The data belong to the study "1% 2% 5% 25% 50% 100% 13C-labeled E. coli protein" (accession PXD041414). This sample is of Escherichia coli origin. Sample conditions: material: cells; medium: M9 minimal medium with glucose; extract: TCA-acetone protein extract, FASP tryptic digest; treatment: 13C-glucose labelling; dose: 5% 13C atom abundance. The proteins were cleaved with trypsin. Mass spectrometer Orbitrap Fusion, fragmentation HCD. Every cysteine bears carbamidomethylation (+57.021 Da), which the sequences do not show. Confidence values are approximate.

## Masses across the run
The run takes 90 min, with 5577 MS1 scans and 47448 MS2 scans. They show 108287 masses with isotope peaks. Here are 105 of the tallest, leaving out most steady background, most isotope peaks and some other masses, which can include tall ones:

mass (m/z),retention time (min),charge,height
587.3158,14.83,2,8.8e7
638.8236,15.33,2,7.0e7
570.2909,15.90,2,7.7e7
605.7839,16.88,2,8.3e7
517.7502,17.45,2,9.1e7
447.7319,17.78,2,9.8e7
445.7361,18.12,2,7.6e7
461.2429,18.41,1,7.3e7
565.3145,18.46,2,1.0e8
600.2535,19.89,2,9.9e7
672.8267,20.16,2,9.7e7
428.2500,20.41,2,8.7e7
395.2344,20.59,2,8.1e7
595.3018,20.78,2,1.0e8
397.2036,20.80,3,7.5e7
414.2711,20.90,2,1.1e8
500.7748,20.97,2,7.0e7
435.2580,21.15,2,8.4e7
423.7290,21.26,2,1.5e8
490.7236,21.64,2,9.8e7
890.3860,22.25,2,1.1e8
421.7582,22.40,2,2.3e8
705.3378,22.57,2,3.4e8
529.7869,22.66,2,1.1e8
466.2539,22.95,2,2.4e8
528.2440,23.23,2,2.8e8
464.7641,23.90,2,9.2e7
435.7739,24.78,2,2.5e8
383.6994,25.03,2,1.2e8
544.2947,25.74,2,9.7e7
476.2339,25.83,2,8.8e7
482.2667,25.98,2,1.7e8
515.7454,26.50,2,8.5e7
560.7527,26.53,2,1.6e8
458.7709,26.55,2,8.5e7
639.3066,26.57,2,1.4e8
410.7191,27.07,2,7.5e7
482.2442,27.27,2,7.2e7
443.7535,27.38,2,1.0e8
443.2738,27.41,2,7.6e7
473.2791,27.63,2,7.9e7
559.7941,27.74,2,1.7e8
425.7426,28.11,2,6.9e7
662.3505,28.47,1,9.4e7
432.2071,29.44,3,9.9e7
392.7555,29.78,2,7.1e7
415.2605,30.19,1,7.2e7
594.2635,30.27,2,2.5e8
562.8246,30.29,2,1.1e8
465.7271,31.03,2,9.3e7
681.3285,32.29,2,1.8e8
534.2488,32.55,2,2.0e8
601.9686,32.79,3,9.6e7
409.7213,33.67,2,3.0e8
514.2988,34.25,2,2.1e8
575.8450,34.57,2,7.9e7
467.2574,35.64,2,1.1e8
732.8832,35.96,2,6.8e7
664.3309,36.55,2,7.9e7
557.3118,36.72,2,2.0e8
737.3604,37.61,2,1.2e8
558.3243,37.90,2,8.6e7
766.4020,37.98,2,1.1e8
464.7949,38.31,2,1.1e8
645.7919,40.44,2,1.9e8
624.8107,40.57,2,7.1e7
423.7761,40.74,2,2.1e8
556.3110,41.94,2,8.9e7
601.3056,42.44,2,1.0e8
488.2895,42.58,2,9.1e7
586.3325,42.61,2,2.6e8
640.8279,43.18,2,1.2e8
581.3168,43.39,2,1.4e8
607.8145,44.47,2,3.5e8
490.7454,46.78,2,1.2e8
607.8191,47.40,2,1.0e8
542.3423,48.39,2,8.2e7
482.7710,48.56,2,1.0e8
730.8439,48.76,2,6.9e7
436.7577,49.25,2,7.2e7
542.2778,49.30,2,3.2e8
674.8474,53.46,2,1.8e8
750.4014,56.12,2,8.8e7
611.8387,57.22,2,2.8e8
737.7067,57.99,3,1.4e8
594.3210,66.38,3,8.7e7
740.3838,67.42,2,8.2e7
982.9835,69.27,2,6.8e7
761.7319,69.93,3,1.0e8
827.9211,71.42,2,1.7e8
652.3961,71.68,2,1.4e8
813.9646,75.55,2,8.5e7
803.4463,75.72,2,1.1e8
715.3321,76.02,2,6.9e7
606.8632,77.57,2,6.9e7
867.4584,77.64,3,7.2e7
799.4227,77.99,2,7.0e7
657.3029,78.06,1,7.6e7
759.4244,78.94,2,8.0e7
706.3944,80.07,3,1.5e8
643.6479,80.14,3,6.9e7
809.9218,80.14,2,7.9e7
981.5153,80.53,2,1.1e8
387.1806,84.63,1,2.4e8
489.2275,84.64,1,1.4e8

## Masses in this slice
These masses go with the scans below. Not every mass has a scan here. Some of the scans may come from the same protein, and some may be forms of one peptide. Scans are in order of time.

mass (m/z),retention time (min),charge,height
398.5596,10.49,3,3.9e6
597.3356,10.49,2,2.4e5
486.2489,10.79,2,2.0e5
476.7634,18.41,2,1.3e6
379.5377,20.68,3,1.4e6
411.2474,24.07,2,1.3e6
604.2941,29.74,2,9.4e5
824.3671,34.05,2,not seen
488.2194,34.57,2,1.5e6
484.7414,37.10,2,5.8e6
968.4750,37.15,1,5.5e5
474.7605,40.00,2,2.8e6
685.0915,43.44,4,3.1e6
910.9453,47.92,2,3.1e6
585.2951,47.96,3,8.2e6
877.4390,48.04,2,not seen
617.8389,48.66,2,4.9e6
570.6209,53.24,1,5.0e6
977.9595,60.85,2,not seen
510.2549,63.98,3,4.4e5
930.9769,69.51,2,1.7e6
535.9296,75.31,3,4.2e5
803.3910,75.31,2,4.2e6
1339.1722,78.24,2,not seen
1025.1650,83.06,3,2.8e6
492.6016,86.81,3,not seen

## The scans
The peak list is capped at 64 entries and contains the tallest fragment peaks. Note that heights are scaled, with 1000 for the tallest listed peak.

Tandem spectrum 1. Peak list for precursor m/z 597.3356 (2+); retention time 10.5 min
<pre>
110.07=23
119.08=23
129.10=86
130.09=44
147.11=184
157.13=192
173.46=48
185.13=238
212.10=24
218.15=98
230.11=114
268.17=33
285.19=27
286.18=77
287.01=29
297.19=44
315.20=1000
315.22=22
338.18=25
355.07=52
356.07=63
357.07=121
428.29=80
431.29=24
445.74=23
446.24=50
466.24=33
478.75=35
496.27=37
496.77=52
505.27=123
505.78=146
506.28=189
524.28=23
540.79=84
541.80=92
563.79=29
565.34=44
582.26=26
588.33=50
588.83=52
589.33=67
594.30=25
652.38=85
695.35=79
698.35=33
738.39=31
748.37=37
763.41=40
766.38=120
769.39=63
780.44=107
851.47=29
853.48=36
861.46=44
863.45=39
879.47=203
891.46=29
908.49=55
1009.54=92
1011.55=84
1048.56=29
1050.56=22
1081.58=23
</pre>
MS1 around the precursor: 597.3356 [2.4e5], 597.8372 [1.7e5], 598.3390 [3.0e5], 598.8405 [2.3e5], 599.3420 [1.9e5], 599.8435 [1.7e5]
Interpreted peaks: 315.20 is y3, 185.13 is b2, 879.47 is b8, 157.13 is a2, 147.11 is y1, 505.78 is y9++ isotope, 505.27 is y9++, 766.38 is b7, 230.11 is internal TQ, 780.44 is y7, 218.15 is y2, 1009.54 is y9, 129.10 is y1-H2O, 652.38 is y6, 540.79 is y10++, 428.29 is y4, 286.18 is b3, 589.33 is prec-H2O++ 2nd isotope, 908.49 is y8, 588.83 is prec-H2O++ isotope, 446.24 is y8-NH3++, 588.33 is prec-H2O++, 130.09 is y1-NH3, 297.19 is y3-H2O, 861.46 is b8-H2O, 565.34 is y5, 763.41 is y7-NH3, 496.27 is y9-H2O++, 748.37 is b7-H2O, 268.17 is b3-H2O, 466.24 is internal QSHI, 738.39 is a7, 891.46 is y8-NH3, 851.47 is a8, 338.18 is internal SHI, 212.10 is internal TQ-H2O, 445.74 is y8-H2O++, 524.28 is b10++, 110.07 is Imm-H
Shortlist:
* LATQQSHIPAK (prob. 99%)

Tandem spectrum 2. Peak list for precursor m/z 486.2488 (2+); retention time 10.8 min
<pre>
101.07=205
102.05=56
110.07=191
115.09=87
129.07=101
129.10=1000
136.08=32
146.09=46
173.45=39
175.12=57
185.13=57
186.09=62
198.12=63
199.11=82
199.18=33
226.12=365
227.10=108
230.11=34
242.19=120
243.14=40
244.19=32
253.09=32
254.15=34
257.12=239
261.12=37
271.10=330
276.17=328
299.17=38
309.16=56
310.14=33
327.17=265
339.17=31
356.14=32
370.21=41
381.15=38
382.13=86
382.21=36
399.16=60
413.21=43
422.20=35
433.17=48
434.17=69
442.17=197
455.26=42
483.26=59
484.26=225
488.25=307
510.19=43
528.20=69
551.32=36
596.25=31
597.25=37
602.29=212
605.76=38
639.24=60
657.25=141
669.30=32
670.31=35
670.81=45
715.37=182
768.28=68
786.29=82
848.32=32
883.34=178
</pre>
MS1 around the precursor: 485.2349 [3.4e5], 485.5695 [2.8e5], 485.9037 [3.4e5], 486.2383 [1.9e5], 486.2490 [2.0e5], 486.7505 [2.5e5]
Interpreted peaks: 276.17 is y2, 488.25 is y4, 257.12 is b3, 602.29 is y5, 101.07 is a2, 715.37 is y6, 129.07 is b2, 175.12 is y1, 413.21 is y7-H2O++, 370.21 is b4, 299.17 is internal GQL
Shortlist:
* AGQLNPDTR (prob. 99%)

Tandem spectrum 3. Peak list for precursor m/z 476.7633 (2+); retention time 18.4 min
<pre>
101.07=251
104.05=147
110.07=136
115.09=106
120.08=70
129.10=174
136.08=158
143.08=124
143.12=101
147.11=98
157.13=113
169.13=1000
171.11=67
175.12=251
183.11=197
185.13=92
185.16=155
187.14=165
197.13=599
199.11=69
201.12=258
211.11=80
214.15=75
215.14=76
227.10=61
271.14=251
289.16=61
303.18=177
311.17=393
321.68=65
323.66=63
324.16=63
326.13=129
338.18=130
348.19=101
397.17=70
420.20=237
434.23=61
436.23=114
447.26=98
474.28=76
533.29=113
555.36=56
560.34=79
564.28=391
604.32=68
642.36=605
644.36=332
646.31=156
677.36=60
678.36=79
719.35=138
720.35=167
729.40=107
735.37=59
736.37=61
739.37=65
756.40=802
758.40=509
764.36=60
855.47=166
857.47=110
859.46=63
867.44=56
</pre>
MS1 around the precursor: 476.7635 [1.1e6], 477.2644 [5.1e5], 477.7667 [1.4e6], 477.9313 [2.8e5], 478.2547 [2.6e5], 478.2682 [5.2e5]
Interpreted peaks: 169.13 is a2, 756.40 is y6, 642.36 is y5, 197.13 is b2, 311.17 is b3, 175.12 is y1, 101.07 is Imm-Q, 303.18 is y2, 855.47 is y7, 739.37 is y6-NH3, 321.68 is y5++
Shortlist:
* PVNPLEQR (prob. 98%)

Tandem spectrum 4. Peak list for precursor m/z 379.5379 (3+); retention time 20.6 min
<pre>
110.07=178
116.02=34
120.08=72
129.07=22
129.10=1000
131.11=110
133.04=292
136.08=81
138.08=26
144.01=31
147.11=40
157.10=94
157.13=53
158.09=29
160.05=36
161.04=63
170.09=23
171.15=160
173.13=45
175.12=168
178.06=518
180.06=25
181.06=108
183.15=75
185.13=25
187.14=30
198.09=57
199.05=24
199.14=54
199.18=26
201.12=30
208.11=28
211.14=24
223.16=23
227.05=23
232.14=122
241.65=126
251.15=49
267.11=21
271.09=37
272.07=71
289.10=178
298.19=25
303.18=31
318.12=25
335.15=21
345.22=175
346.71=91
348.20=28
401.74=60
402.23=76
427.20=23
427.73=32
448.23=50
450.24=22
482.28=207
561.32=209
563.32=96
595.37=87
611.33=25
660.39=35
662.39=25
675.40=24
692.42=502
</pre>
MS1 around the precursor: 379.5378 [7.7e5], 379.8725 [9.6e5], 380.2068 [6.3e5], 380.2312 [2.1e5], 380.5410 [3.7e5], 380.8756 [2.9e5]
Interpreted peaks: 129.10 is a2, 692.42 is y6, 133.04 is Imm-C(cam), 482.28 is y4, 289.10 is internal CQ, 110.07 is Imm-H, 345.22 is y3, 175.12 is y1, 241.65 is y4++, 232.14 is y2, 157.10 is b2, 346.71 is y6++, 595.37 is y5, 402.23 is y7-NH3++, 183.15 is internal PL-CO, 251.15 is internal LH, 158.09 is y1-NH3, 348.20 is internal PLH, 298.19 is y5++, 675.40 is y6-NH3, 211.14 is internal PL, 223.16 is internal LH-CO
Shortlist:
* GVCQPLHLGR (prob. 99%)

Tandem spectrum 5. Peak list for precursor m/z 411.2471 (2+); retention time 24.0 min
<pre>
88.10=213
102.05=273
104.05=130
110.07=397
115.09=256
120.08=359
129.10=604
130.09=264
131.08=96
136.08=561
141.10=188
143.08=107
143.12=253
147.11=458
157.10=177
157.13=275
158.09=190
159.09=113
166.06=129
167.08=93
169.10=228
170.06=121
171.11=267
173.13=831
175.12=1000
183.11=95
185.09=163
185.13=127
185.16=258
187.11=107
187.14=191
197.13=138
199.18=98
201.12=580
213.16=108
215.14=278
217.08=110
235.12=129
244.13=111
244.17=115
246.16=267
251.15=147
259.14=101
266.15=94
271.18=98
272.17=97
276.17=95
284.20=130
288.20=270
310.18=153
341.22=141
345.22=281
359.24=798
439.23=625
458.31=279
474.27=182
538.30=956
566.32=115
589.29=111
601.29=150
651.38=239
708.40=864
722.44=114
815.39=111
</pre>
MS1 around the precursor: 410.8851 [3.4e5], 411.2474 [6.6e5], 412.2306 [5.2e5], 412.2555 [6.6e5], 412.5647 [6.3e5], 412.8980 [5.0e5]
Interpreted peaks: 175.12 is y1, 538.30 is y4, 708.40 is y6, 439.23 is y3, 136.08 is Imm-Y, 171.11 is b2, 143.12 is a2, 651.38 is y5, 158.09 is y1-NH3, 284.20 is b3, 259.14 is y2-NH3, 276.17 is y2
Shortlist:
* LGIVYTR (prob. 99%)

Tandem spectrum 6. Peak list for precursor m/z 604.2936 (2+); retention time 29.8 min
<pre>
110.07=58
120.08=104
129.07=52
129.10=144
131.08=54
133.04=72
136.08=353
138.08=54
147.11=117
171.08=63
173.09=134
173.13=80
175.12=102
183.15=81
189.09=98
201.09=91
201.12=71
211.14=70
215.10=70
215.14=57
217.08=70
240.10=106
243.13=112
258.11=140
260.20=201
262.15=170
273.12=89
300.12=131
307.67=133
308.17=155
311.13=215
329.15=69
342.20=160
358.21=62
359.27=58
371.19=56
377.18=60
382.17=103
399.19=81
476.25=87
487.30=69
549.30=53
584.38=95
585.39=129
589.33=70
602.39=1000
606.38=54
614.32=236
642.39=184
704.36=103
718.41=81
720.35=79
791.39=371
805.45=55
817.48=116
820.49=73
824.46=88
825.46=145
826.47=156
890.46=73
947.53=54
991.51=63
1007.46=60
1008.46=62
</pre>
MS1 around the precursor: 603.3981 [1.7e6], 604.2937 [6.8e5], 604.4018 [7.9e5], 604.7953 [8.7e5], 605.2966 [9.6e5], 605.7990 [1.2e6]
Interpreted peaks: 791.39 is y7, 262.15 is y2, 300.12 is b3-H2O, 704.36 is y6, 175.12 is y1, 189.09 is a2, 476.25 is y4, 399.19 is b4-H2O, 890.46 is y8, 589.33 is y5, 217.08 is b2, 991.51 is y9, 377.18 is y3
Shortlist:
* ESTVSDIVDSR (prob. 99%)

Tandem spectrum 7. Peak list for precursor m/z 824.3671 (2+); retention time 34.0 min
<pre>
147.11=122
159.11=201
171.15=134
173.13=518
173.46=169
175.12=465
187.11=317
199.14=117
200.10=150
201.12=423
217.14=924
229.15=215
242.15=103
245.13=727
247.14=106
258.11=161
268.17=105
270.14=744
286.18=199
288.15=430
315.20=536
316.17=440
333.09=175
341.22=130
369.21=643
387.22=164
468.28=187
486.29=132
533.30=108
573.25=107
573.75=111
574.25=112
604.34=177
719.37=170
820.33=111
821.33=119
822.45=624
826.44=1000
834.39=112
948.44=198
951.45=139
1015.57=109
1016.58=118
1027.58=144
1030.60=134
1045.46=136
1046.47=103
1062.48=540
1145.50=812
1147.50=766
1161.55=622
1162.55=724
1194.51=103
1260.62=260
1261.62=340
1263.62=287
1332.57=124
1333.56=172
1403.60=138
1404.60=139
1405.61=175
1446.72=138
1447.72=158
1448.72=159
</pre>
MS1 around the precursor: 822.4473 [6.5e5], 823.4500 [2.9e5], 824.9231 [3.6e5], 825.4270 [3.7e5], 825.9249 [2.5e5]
Interpreted peaks: 217.14 is a2, 1145.50 is y9, 245.13 is b2, 175.12 is y1, 316.17 is b3, 821.33 is y6 isotope, 574.25 is y9++ 2nd isotope, 820.33 is y6, 573.75 is y9++ isotope, 573.25 is y9++
Shortlist:
* MLAADPEVEEEEER with an M+1 precursor (prob. 65%)

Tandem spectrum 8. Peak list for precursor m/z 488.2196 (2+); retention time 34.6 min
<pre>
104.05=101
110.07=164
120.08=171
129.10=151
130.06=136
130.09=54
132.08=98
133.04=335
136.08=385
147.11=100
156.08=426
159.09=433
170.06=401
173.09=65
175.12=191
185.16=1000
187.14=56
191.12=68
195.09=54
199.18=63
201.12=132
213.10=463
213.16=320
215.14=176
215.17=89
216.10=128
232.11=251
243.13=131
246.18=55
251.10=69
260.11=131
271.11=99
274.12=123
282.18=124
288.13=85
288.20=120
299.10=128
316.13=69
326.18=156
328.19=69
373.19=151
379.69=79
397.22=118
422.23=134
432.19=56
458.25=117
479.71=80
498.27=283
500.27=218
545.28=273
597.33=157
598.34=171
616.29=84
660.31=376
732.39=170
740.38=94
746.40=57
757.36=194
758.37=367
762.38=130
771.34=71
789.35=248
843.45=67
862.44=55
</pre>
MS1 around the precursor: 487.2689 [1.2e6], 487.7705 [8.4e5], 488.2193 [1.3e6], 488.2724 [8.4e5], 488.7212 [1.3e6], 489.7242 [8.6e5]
Interpreted peaks: 159.09 is Imm-W, 660.31 is y5, 545.28 is y4, 789.35 is y6, 175.12 is y1, 458.25 is y3, 288.13 is a2, 479.71 is prec-NH3++, 771.34 is y6-H2O, 316.13 is b2
Shortlist:
* WEDSPWR (prob. 99%)

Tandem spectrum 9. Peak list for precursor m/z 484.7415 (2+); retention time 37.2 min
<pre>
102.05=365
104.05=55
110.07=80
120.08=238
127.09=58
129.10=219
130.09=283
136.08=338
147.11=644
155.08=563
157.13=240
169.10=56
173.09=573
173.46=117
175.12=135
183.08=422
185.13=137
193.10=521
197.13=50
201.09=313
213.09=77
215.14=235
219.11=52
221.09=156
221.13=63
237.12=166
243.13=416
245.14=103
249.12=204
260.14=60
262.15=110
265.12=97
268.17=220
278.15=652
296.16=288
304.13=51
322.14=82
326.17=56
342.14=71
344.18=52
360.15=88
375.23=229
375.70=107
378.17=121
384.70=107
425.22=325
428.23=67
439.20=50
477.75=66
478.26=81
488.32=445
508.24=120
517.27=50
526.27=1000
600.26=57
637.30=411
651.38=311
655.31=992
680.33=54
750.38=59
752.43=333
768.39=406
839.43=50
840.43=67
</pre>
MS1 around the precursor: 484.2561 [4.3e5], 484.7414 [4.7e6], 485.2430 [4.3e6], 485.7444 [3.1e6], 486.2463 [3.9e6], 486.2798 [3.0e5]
Interpreted peaks: 526.27 is y4, 655.31 is y5, 278.15 is y2, 147.11 is y1, 173.09 is a2, 183.08 is b2-H2O, 243.13 is internal LE, 637.30 is y5-H2O, 768.39 is y6, 102.05 is a1, 425.22 is y3, 201.09 is b2, 296.16 is b3-H2O, 130.09 is y1-NH3, 157.13 is internal AL-CO, 120.08 is Imm-F, 215.14 is internal LE-CO, 129.10 is y1-H2O, 249.12 is internal TF, 185.13 is internal AL, 378.17 is internal ETF, 384.70 is y6++, 375.70 is y6-H2O++, 360.15 is internal ETF-H2O, 221.13 is internal TF-CO, 260.14 is y2-H2O, 750.38 is y6-H2O, 326.17 is internal LET-H2O, 104.05 is Imm-M, 344.18 is internal LET, 839.43 is y7
Shortlist:
* EALETFMK (prob. 99%)

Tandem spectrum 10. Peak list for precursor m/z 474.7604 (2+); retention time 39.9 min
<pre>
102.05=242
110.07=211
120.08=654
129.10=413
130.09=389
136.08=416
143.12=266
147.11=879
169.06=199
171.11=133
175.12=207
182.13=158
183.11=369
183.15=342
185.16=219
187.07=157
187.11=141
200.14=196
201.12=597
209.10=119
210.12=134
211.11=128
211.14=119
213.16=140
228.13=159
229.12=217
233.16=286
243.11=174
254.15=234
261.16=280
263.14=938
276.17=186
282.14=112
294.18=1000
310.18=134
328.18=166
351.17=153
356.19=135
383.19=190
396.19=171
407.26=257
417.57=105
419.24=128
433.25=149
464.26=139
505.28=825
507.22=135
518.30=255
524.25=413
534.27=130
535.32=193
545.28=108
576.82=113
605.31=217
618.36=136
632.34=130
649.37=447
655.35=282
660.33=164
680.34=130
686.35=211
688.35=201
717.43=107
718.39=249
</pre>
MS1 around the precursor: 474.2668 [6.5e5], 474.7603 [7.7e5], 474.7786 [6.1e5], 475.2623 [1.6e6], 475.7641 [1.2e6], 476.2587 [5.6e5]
Interpreted peaks: 294.18 is y2, 147.11 is y1, 120.08 is Imm-F, 649.37 is y5, 129.10 is y1-H2O, 524.25 is b5-H2O, 130.09 is y1-NH3, 407.26 is y3, 518.30 is y4-NH3, 102.05 is a1, 169.06 is b2-H2O, 535.32 is y4, 276.17 is y2-H2O, 396.19 is b4-H2O, 187.07 is b2, 356.19 is internal LNQ, 632.34 is y5-NH3, 282.14 is b3-H2O
Shortlist:
* EGLNQIFK (prob. 99%)

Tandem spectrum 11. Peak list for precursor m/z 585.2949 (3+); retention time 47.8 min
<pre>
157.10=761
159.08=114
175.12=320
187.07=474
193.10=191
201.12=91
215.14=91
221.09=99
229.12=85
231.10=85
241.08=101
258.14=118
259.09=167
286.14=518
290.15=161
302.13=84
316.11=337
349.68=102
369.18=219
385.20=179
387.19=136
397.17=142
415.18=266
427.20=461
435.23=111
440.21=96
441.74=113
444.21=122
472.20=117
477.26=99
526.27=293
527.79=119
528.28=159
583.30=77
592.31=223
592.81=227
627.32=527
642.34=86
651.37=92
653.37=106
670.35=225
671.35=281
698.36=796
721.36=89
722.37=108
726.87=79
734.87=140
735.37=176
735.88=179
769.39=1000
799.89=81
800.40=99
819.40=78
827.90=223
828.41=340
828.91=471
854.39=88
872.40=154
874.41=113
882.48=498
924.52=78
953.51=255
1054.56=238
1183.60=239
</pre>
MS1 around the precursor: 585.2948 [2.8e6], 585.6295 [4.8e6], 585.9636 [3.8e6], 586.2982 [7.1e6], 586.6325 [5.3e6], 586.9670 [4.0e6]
Interpreted peaks: 769.39 is y7, 698.36 is y6, 157.10 is b2, 627.32 is y5, 286.14 is b3, 882.48 is y8, 187.07 is internal GE, 828.91 is y16++ 2nd isotope, 427.20 is y3, 828.41 is y16++ isotope, 316.11 is internal GEE, 175.12 is y1, 526.27 is y4, 415.18 is b4, 953.51 is y9, 1183.60 is y11, 1054.56 is y10, 592.81 is y11++ isotope, 670.35 is y13++, 592.31 is y11++, 827.90 is y16++, 735.88 is y14++ 2nd isotope, 385.20 is y7++, 735.37 is y14++ isotope, 259.09 is internal EE, 290.15 is y2, 872.40 is b9, 397.17 is b4-H2O, 734.87 is y14++, 387.19 is a4, 444.21 is a5, 527.79 is y10++, 258.14 is a3, 472.20 is b5, 159.08 is internal GE-CO, 441.74 is y8++, 349.68 is y6++, 241.08 is internal EE-H2O, 477.26 is y9++, 201.12 is internal TV, 854.39 is b9-H2O, 229.12 is internal VE, 231.10 is internal ET, 302.13 is internal ETA, 583.30 is y11-H2O++
Shortlist:
* VGEEGVETALAATVHDR (prob. 99%)

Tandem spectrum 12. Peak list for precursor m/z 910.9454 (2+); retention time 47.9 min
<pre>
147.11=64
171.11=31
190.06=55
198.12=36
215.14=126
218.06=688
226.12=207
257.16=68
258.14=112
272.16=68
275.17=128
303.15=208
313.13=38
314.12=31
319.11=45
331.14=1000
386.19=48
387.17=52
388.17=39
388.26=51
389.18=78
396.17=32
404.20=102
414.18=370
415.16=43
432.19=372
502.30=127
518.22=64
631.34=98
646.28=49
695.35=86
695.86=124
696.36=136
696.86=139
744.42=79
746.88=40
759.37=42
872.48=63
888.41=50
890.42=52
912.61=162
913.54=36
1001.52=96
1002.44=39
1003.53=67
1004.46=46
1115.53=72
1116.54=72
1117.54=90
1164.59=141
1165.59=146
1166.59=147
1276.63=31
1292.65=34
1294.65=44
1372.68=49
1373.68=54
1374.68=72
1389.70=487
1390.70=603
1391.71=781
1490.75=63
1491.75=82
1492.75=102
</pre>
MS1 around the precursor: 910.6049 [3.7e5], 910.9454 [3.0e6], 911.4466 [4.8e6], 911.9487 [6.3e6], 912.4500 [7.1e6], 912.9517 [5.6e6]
Interpreted peaks: 331.14 is b3, 1391.71 is y11 2nd isotope, 218.06 is b2, 1390.70 is y11 isotope, 1389.70 is y11, 432.19 is b4, 414.18 is b4-H2O, 303.15 is a3, 226.12 is internal PQ, 1166.59 is y9 2nd isotope, 1165.59 is y9 isotope, 1164.59 is y9, 696.86 is y11++ 3rd isotope, 696.36 is y11++ 2nd isotope, 275.17 is y2, 502.30 is y4, 215.14 is internal LT, 695.86 is y11++ isotope, 258.14 is y2-NH3, 404.20 is a4, 1492.75 is y12 2nd isotope, 631.34 is y5, 1001.52 is y8, 695.35 is y11++, 1491.75 is y12 isotope, 744.42 is y6, 389.18 is internal PQY, 1374.68 is y11-NH3 2nd isotope, 257.16 is y2-H2O, 272.16 is internal GLT, 147.11 is y1, 518.22 is internal PQYE, 1490.75 is y12, 872.48 is y7, 190.06 is a2, 1373.68 is y11-NH3 isotope, 388.26 is y3, 1372.68 is y11-NH3, 646.28 is internal PQYEQ, 759.37 is internal PQYEQL, 313.13 is b3-H2O, 198.12 is internal PQ-CO, 1292.65 is y10, 171.11 is internal GL
Shortlist:
* CGLTPQYEQLENIQK (prob. 99%)

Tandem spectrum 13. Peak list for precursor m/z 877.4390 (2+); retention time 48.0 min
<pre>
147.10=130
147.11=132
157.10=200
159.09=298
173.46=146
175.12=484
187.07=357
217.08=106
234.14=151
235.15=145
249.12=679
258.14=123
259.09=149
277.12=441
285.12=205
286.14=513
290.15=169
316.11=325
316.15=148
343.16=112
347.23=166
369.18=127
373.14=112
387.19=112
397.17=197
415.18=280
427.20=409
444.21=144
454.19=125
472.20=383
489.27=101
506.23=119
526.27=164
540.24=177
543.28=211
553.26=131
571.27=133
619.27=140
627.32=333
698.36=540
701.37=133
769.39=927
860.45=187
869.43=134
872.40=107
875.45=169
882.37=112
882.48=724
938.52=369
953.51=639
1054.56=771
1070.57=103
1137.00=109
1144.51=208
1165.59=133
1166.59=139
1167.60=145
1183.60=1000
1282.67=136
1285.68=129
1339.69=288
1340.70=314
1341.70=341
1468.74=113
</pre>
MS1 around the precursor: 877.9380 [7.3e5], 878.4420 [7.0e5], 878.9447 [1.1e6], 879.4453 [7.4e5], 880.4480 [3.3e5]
The same neutral mass as scan 11, in a different charge state and at about the same time. Recurring here: that scan's y4, y5, y6, y7, y8, y9, y10 and y11.
Interpreted peaks: 1183.60 is y11, 769.39 is y7, 1054.56 is y10, 882.48 is y8, 953.51 is y9, 698.36 is y6, 286.14 is b3, 175.12 is y1, 427.20 is y3, 472.20 is b5, 187.07 is internal GE, 1341.70 is y13 2nd isotope, 627.32 is y5, 316.11 is internal GEE, 1340.70 is y13 isotope, 1339.69 is y13, 415.18 is b4, 543.28 is a6, 157.10 is b2, 397.17 is b4-H2O, 290.15 is y2, 526.27 is y4, 259.09 is internal EE, 1167.60 is y11-NH3 isotope, 444.21 is a5, 1166.59 is y11-NH3, 1282.67 is y12, 1165.59 is y11-H2O, 571.27 is b6, 553.26 is b6-H2O, 454.19 is b5-H2O, 258.14 is a3, 1468.74 is y14, 387.19 is a4, 373.14 is internal GEEG, 872.40 is b9
Shortlist:
* VGEEGVETALAATVHDR (prob. 99%)

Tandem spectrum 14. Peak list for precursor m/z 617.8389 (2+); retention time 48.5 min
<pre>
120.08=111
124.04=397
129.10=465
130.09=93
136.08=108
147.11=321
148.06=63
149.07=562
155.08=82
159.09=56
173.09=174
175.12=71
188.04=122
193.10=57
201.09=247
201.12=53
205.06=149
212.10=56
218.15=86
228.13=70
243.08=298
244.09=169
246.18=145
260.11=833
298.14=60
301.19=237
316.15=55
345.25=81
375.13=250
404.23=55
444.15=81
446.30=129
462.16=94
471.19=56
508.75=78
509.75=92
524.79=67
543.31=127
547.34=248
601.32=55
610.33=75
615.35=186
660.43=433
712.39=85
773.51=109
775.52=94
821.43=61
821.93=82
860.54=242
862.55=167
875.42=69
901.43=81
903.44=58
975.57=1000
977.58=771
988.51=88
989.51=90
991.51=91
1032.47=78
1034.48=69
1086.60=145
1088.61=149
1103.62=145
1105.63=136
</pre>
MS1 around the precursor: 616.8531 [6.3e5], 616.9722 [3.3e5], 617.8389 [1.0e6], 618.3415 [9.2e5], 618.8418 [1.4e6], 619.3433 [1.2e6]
Interpreted peaks: 975.57 is y9, 260.11 is b2, 129.10 is y1-H2O, 660.43 is y6, 147.11 is y1, 243.08 is b2-NH3, 375.13 is b3, 547.34 is y5, 860.54 is y8, 244.09 is internal QD, 1103.62 is y10, 246.18 is y2, 1086.60 is y10-NH3, 446.30 is y4, 543.31 is y10-H2O++, 773.51 is y7, 462.16 is b4, 130.09 is y1-NH3, 444.15 is b4-H2O, 345.25 is y3, 298.14 is internal DSI-H2O, 316.15 is internal DSI, 201.12 is internal SI
Shortlist:
* MQDSILTTVVK (prob. 99%)

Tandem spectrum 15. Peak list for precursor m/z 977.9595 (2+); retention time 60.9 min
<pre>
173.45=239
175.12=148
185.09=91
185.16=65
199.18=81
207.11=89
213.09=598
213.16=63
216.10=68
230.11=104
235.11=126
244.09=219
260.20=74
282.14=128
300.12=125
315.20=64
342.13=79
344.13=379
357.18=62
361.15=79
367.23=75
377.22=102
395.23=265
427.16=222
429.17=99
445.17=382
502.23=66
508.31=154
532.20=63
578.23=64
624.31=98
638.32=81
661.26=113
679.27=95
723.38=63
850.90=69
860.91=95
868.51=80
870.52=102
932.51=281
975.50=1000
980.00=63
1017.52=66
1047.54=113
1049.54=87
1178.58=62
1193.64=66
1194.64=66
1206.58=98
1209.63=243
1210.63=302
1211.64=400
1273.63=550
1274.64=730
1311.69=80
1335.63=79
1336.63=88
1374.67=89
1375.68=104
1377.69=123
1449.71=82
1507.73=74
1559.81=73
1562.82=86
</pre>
Interpreted peaks: 1274.64 is y11 isotope, 1273.63 is y11, 1211.64 is y11-CH4SO 2nd isotope, 1210.63 is y11-CH4SO isotope, 932.51 is y8, 1209.63 is y11-CH4SO, 235.11 is b2, 661.26 is b6-H2O, 1047.54 is y9, 1375.68 is y12 isotope, 429.17 is b4-H2O, 679.27 is b6, 1374.67 is y12, 207.11 is a2, 868.51 is y8-CH4SO, 260.20 is y2, 578.23 is b5
Shortlist:
* FSPDMTPEDPIVM(ox)ESIK with an M+3 precursor (prob. 90%)

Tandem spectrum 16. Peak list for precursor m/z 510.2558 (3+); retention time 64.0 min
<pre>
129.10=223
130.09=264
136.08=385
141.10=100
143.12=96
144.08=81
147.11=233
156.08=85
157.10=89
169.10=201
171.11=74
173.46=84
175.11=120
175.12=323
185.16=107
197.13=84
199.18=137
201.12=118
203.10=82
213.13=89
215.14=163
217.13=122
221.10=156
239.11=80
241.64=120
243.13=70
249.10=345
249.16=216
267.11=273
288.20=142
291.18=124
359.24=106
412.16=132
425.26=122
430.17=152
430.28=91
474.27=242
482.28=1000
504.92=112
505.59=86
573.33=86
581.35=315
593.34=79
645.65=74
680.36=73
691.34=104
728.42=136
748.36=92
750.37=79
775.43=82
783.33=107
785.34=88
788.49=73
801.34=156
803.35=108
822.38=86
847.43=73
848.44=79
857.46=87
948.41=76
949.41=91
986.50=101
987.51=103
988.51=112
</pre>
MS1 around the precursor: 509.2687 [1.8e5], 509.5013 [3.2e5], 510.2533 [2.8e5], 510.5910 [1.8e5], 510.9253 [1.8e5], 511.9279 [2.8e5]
Interpreted peaks: 482.28 is y4, 136.08 is Imm-Y, 249.10 is b2-H2O, 175.12 is y1, 581.35 is y5, 267.11 is b2, 129.10 is internal VG-CO, 215.14 is internal IE-CO, 801.34 is b6, 430.17 is b3, 288.20 is y2, 728.42 is y6, 412.16 is b3-H2O, 291.18 is y5++, 425.26 is y3, 241.64 is y4++, 988.51 is y8 2nd isotope, 783.33 is b6-H2O, 987.51 is y8 isotope, 986.50 is y8, 949.41 is b7 isotope, 213.13 is y3++, 157.10 is internal VG, 857.46 is y7, 239.11 is a2, 948.41 is b7, 243.13 is internal IE
Shortlist:
* EHYIEEFVGHLR (prob. 99%)

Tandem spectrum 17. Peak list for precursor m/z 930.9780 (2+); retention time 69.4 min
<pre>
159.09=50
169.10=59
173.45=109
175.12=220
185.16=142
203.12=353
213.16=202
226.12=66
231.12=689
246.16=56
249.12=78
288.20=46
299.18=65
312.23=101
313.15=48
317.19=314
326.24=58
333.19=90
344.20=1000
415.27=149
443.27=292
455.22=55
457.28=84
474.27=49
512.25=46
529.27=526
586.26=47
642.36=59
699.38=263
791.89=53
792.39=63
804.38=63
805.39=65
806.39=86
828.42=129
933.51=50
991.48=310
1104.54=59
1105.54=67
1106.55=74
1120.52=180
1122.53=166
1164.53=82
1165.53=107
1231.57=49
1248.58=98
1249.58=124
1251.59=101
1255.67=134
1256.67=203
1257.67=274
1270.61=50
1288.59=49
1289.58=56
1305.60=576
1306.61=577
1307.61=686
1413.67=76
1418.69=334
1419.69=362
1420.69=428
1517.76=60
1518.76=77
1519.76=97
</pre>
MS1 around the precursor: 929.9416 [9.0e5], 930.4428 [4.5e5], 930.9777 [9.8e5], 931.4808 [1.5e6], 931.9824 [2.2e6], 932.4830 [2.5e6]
Interpreted peaks: 344.20 is b3, 231.12 is b2, 1307.61 is y12 2nd isotope, 1306.61 is y12 isotope, 1305.60 is y12, 529.27 is y5, 1420.69 is y13 2nd isotope, 1419.69 is y13 isotope, 203.12 is a2, 1418.69 is y13, 317.19 is y3, 991.48 is y9, 443.27 is b4, 699.38 is y7, 175.12 is y1, 213.16 is internal VL, 1120.52 is y10, 415.27 is a4, 185.16 is internal VL-CO, 828.42 is y8, 1249.58 is y11 isotope, 312.23 is internal VLV, 1248.58 is y11, 1519.76 is y14 2nd isotope, 1518.76 is y14 isotope, 1517.76 is y14, 642.36 is y6, 326.24 is internal LVL, 246.16 is y2, 1289.58 is y12-NH3 isotope, 1288.59 is y12-NH3, 512.25 is y5-NH3
Shortlist:
* MVLVLGQEYEGLPDAAR (prob. 99%)

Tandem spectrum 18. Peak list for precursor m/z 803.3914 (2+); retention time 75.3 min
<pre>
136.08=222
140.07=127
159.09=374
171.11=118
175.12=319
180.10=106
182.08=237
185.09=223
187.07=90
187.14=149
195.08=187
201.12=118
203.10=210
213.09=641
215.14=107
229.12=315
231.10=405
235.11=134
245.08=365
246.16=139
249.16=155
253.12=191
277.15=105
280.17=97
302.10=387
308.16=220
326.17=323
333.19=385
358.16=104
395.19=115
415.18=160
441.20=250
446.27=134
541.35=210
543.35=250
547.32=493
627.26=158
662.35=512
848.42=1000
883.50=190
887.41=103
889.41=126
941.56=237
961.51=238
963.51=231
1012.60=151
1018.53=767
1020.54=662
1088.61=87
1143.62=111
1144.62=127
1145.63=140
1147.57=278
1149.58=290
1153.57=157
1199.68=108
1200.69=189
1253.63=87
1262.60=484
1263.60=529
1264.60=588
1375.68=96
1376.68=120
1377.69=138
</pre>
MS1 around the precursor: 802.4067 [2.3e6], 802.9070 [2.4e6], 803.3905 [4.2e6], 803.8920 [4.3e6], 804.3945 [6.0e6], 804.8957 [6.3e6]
Interpreted peaks: 848.42 is y7, 1018.53 is y9, 213.09 is b2-H2O, 1264.60 is y11 2nd isotope, 1263.60 is y11 isotope, 662.35 is y6, 547.32 is y5, 1262.60 is y11, 231.10 is b2, 302.10 is internal DEG, 333.19 is y3, 159.09 is Imm-W, 245.08 is internal DE, 326.17 is b3-H2O, 175.12 is y1, 229.12 is internal ID, 1147.57 is y10, 441.20 is b4-H2O, 961.51 is y8, 203.10 is a2, 415.18 is internal IDEG, 627.26 is b6-H2O, 187.14 is internal TI-CO, 246.16 is y2, 1377.69 is y12 2nd isotope, 446.27 is y4, 1376.68 is y12 isotope, 201.12 is internal LS, 171.11 is internal GL, 215.14 is internal TI, 358.16 is internal IDE, 1375.68 is y12, 187.07 is internal EG
Shortlist:
* ETIDEGLWDTLSAR (prob. 99%)

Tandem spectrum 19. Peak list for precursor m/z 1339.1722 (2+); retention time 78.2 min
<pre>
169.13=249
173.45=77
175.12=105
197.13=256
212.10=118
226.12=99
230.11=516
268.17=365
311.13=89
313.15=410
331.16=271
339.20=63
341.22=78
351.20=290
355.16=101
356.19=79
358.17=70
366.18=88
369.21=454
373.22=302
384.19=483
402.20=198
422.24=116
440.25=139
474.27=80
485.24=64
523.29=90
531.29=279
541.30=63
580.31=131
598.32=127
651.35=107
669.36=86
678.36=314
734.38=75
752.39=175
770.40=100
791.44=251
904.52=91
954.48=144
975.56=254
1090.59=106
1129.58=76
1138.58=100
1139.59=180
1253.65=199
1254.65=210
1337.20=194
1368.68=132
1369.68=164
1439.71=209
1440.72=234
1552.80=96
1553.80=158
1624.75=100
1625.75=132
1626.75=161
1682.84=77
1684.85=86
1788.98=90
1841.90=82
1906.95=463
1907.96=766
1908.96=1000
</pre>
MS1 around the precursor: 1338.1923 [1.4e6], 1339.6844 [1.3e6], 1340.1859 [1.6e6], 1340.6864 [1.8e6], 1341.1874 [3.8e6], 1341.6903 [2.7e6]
Interpreted peaks: 230.11 is b2, 384.19 is b4-H2O, 369.21 is internal TAPV, 313.15 is b3-H2O, 268.17 is internal APV, 678.36 is y6, 373.22 is y3, 531.29 is y5, 331.16 is b3, 197.13 is internal PV, 975.56 is y9, 791.44 is y7, 169.13 is internal PV-CO, 1440.72 is y13 isotope, 1254.65 is y11 isotope, 1439.71 is y13, 1253.65 is y11, 402.20 is b4, 752.39 is b8-H2O, 1369.68 is y12 isotope, 1553.80 is y14 isotope, 954.48 is y17++, 1368.68 is y12, 580.31 is b6-H2O, 598.32 is b6, 212.10 is b2-H2O, 651.35 is b7-H2O, 1090.59 is y10, 175.12 is y1, 770.40 is b8, 1138.58 is y21++, 1552.80 is y14, 904.52 is y8, 669.36 is b7, 474.27 is y4, 356.19 is y3-NH3, 1129.58 is y21-H2O++, 339.20 is internal APVA
Shortlist:
* TQTAPVATPQ(deam)ELADYDAIIFGTPTR (prob. 85%)

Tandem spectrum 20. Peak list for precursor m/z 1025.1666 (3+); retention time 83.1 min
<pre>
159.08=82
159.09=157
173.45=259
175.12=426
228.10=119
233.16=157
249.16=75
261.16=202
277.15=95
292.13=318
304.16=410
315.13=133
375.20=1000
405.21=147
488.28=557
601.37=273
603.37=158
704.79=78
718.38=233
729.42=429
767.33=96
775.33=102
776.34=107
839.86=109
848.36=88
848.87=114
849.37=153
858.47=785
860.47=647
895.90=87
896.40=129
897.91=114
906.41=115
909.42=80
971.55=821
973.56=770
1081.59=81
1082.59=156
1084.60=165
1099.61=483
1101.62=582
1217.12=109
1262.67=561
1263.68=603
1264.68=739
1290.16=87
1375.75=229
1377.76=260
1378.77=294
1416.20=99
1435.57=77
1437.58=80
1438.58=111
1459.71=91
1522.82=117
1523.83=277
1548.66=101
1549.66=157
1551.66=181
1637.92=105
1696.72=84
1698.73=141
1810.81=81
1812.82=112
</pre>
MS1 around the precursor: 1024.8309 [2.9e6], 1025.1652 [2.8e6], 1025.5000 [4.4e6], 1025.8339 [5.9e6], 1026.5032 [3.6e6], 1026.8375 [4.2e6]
Interpreted peaks: 375.20 is y3, 971.55 is y8, 858.47 is y7, 1264.68 is y10 2nd isotope, 1263.68 is y10 isotope, 1262.67 is y10, 488.28 is y4, 1099.61 is y9, 729.42 is y6, 175.12 is y1, 304.16 is y2, 292.13 is internal YQ, 1523.83 is y12 isotope, 601.37 is y5, 1375.75 is y11, 261.16 is internal LF, 1549.66 is b14 isotope, 159.09 is Imm-W, 233.16 is internal LF-CO, 1082.59 is y9-NH3, 849.37 is b15++ 2nd isotope, 405.21 is internal LYQ, 315.13 is b4-H2O, 896.40 is b16-NH3++, 228.10 is b3-H2O, 1522.82 is y12, 848.87 is b15++ isotope, 1548.66 is b14, 277.15 is internal LY, 848.36 is b15++, 895.90 is b16-H2O++, 159.08 is b2, 1081.59 is y9-H2O, 1435.57 is b13, 249.16 is internal LY-CO
Shortlist:
* GTSSCFGDTAHQWLFLYQLEQLLAER with an M+3 precursor (prob. 99%)

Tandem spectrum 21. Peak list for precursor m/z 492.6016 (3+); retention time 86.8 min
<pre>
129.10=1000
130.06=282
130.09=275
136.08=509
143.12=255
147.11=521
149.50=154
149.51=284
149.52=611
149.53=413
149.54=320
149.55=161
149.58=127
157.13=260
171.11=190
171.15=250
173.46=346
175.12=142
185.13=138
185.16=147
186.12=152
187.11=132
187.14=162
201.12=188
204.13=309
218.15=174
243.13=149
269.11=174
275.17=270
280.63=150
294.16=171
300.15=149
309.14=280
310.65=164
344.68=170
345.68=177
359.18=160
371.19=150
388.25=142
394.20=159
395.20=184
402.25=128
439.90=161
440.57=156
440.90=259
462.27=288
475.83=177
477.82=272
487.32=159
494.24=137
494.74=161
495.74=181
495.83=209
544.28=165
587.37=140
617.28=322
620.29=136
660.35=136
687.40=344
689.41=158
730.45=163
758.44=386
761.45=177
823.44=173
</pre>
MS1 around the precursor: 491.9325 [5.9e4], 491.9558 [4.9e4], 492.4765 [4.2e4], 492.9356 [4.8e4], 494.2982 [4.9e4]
Interpreted peaks: none made
Shortlist: no peptide assigned

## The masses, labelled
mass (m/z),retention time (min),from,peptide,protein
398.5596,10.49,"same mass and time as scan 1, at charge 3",LATQQSHIPAK,ihfB
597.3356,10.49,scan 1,LATQQSHIPAK,ihfB
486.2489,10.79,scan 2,AGQLNPDTR,zwf
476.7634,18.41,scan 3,PVNPLEQR,hldE
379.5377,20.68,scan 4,GVCQPLHLGR,entH
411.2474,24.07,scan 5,LGIVYTR,entH
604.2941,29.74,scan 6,ESTVSDIVDSR,rcsD
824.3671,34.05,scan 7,MLAADPEVEEEEER with an M+1 precursor (uncertain),"rcsD, if the peptide is right"
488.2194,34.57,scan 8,WEDSPWR,yfiF
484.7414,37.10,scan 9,EALETFMK,zwf
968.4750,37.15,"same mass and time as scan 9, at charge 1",EALETFMK,zwf
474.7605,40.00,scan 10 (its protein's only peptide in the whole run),EGLNQIFK,sufA (rests on one peptide)
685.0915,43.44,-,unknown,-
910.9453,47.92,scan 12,CGLTPQYEQLENIQK,btuE
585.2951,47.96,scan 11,VGEEGVETALAATVHDR,hisI
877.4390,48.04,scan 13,VGEEGVETALAATVHDR,hisI
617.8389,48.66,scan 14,MQDSILTTVVK,btuE
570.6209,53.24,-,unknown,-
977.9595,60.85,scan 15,FSPDMTPEDPIVM(ox)ESIK with an M+3 precursor,btuE
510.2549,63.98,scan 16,EHYIEEFVGHLR,relA
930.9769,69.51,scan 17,MVLVLGQEYEGLPDAAR,yfiF
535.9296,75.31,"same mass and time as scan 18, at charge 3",ETIDEGLWDTLSAR,zwf
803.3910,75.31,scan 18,ETIDEGLWDTLSAR,zwf
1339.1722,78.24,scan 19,TQTAPVATPQ(deam)ELADYDAIIFGTPTR,wrbA
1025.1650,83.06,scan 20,GTSSCFGDTAHQWLFLYQLEQLLAER with an M+3 precursor,hisI
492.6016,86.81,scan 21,unknown,-

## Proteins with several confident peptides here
- Scans 2, 9 and 18: 3 peptides of Glucose-6-phosphate 1-dehydrogenase (zwf, Q8XCJ6). These scans cover residues 36-44 and 64-85 of its 491 residues.
- Scans 4 and 5: 2 peptides of Proofreading thioesterase EntH (entH, P0A8Y8). These scans cover residues 24-30 and 100-109 of its 137 residues.
- Scans 8 and 17: 2 peptides of Uncharacterized tRNA/rRNA methyltransferase YfiF (yfiF, P0AGJ6). These scans cover residues 64-70 and 292-308 of its 345 residues.
- Scans 11, 13 and 20: 2 peptides of Histidine biosynthesis bifunctional protein HisIE (hisI, Q9S5G3). These scans cover residues 100-125 and 150-166 of its 203 residues.
- Scans 12, 14 and 15: 3 peptides of Thioredoxin/glutathione peroxidase BtuE (btuE, P06610). These scans cover residues 1-11, 37-51 and 162-178 of its 183 residues.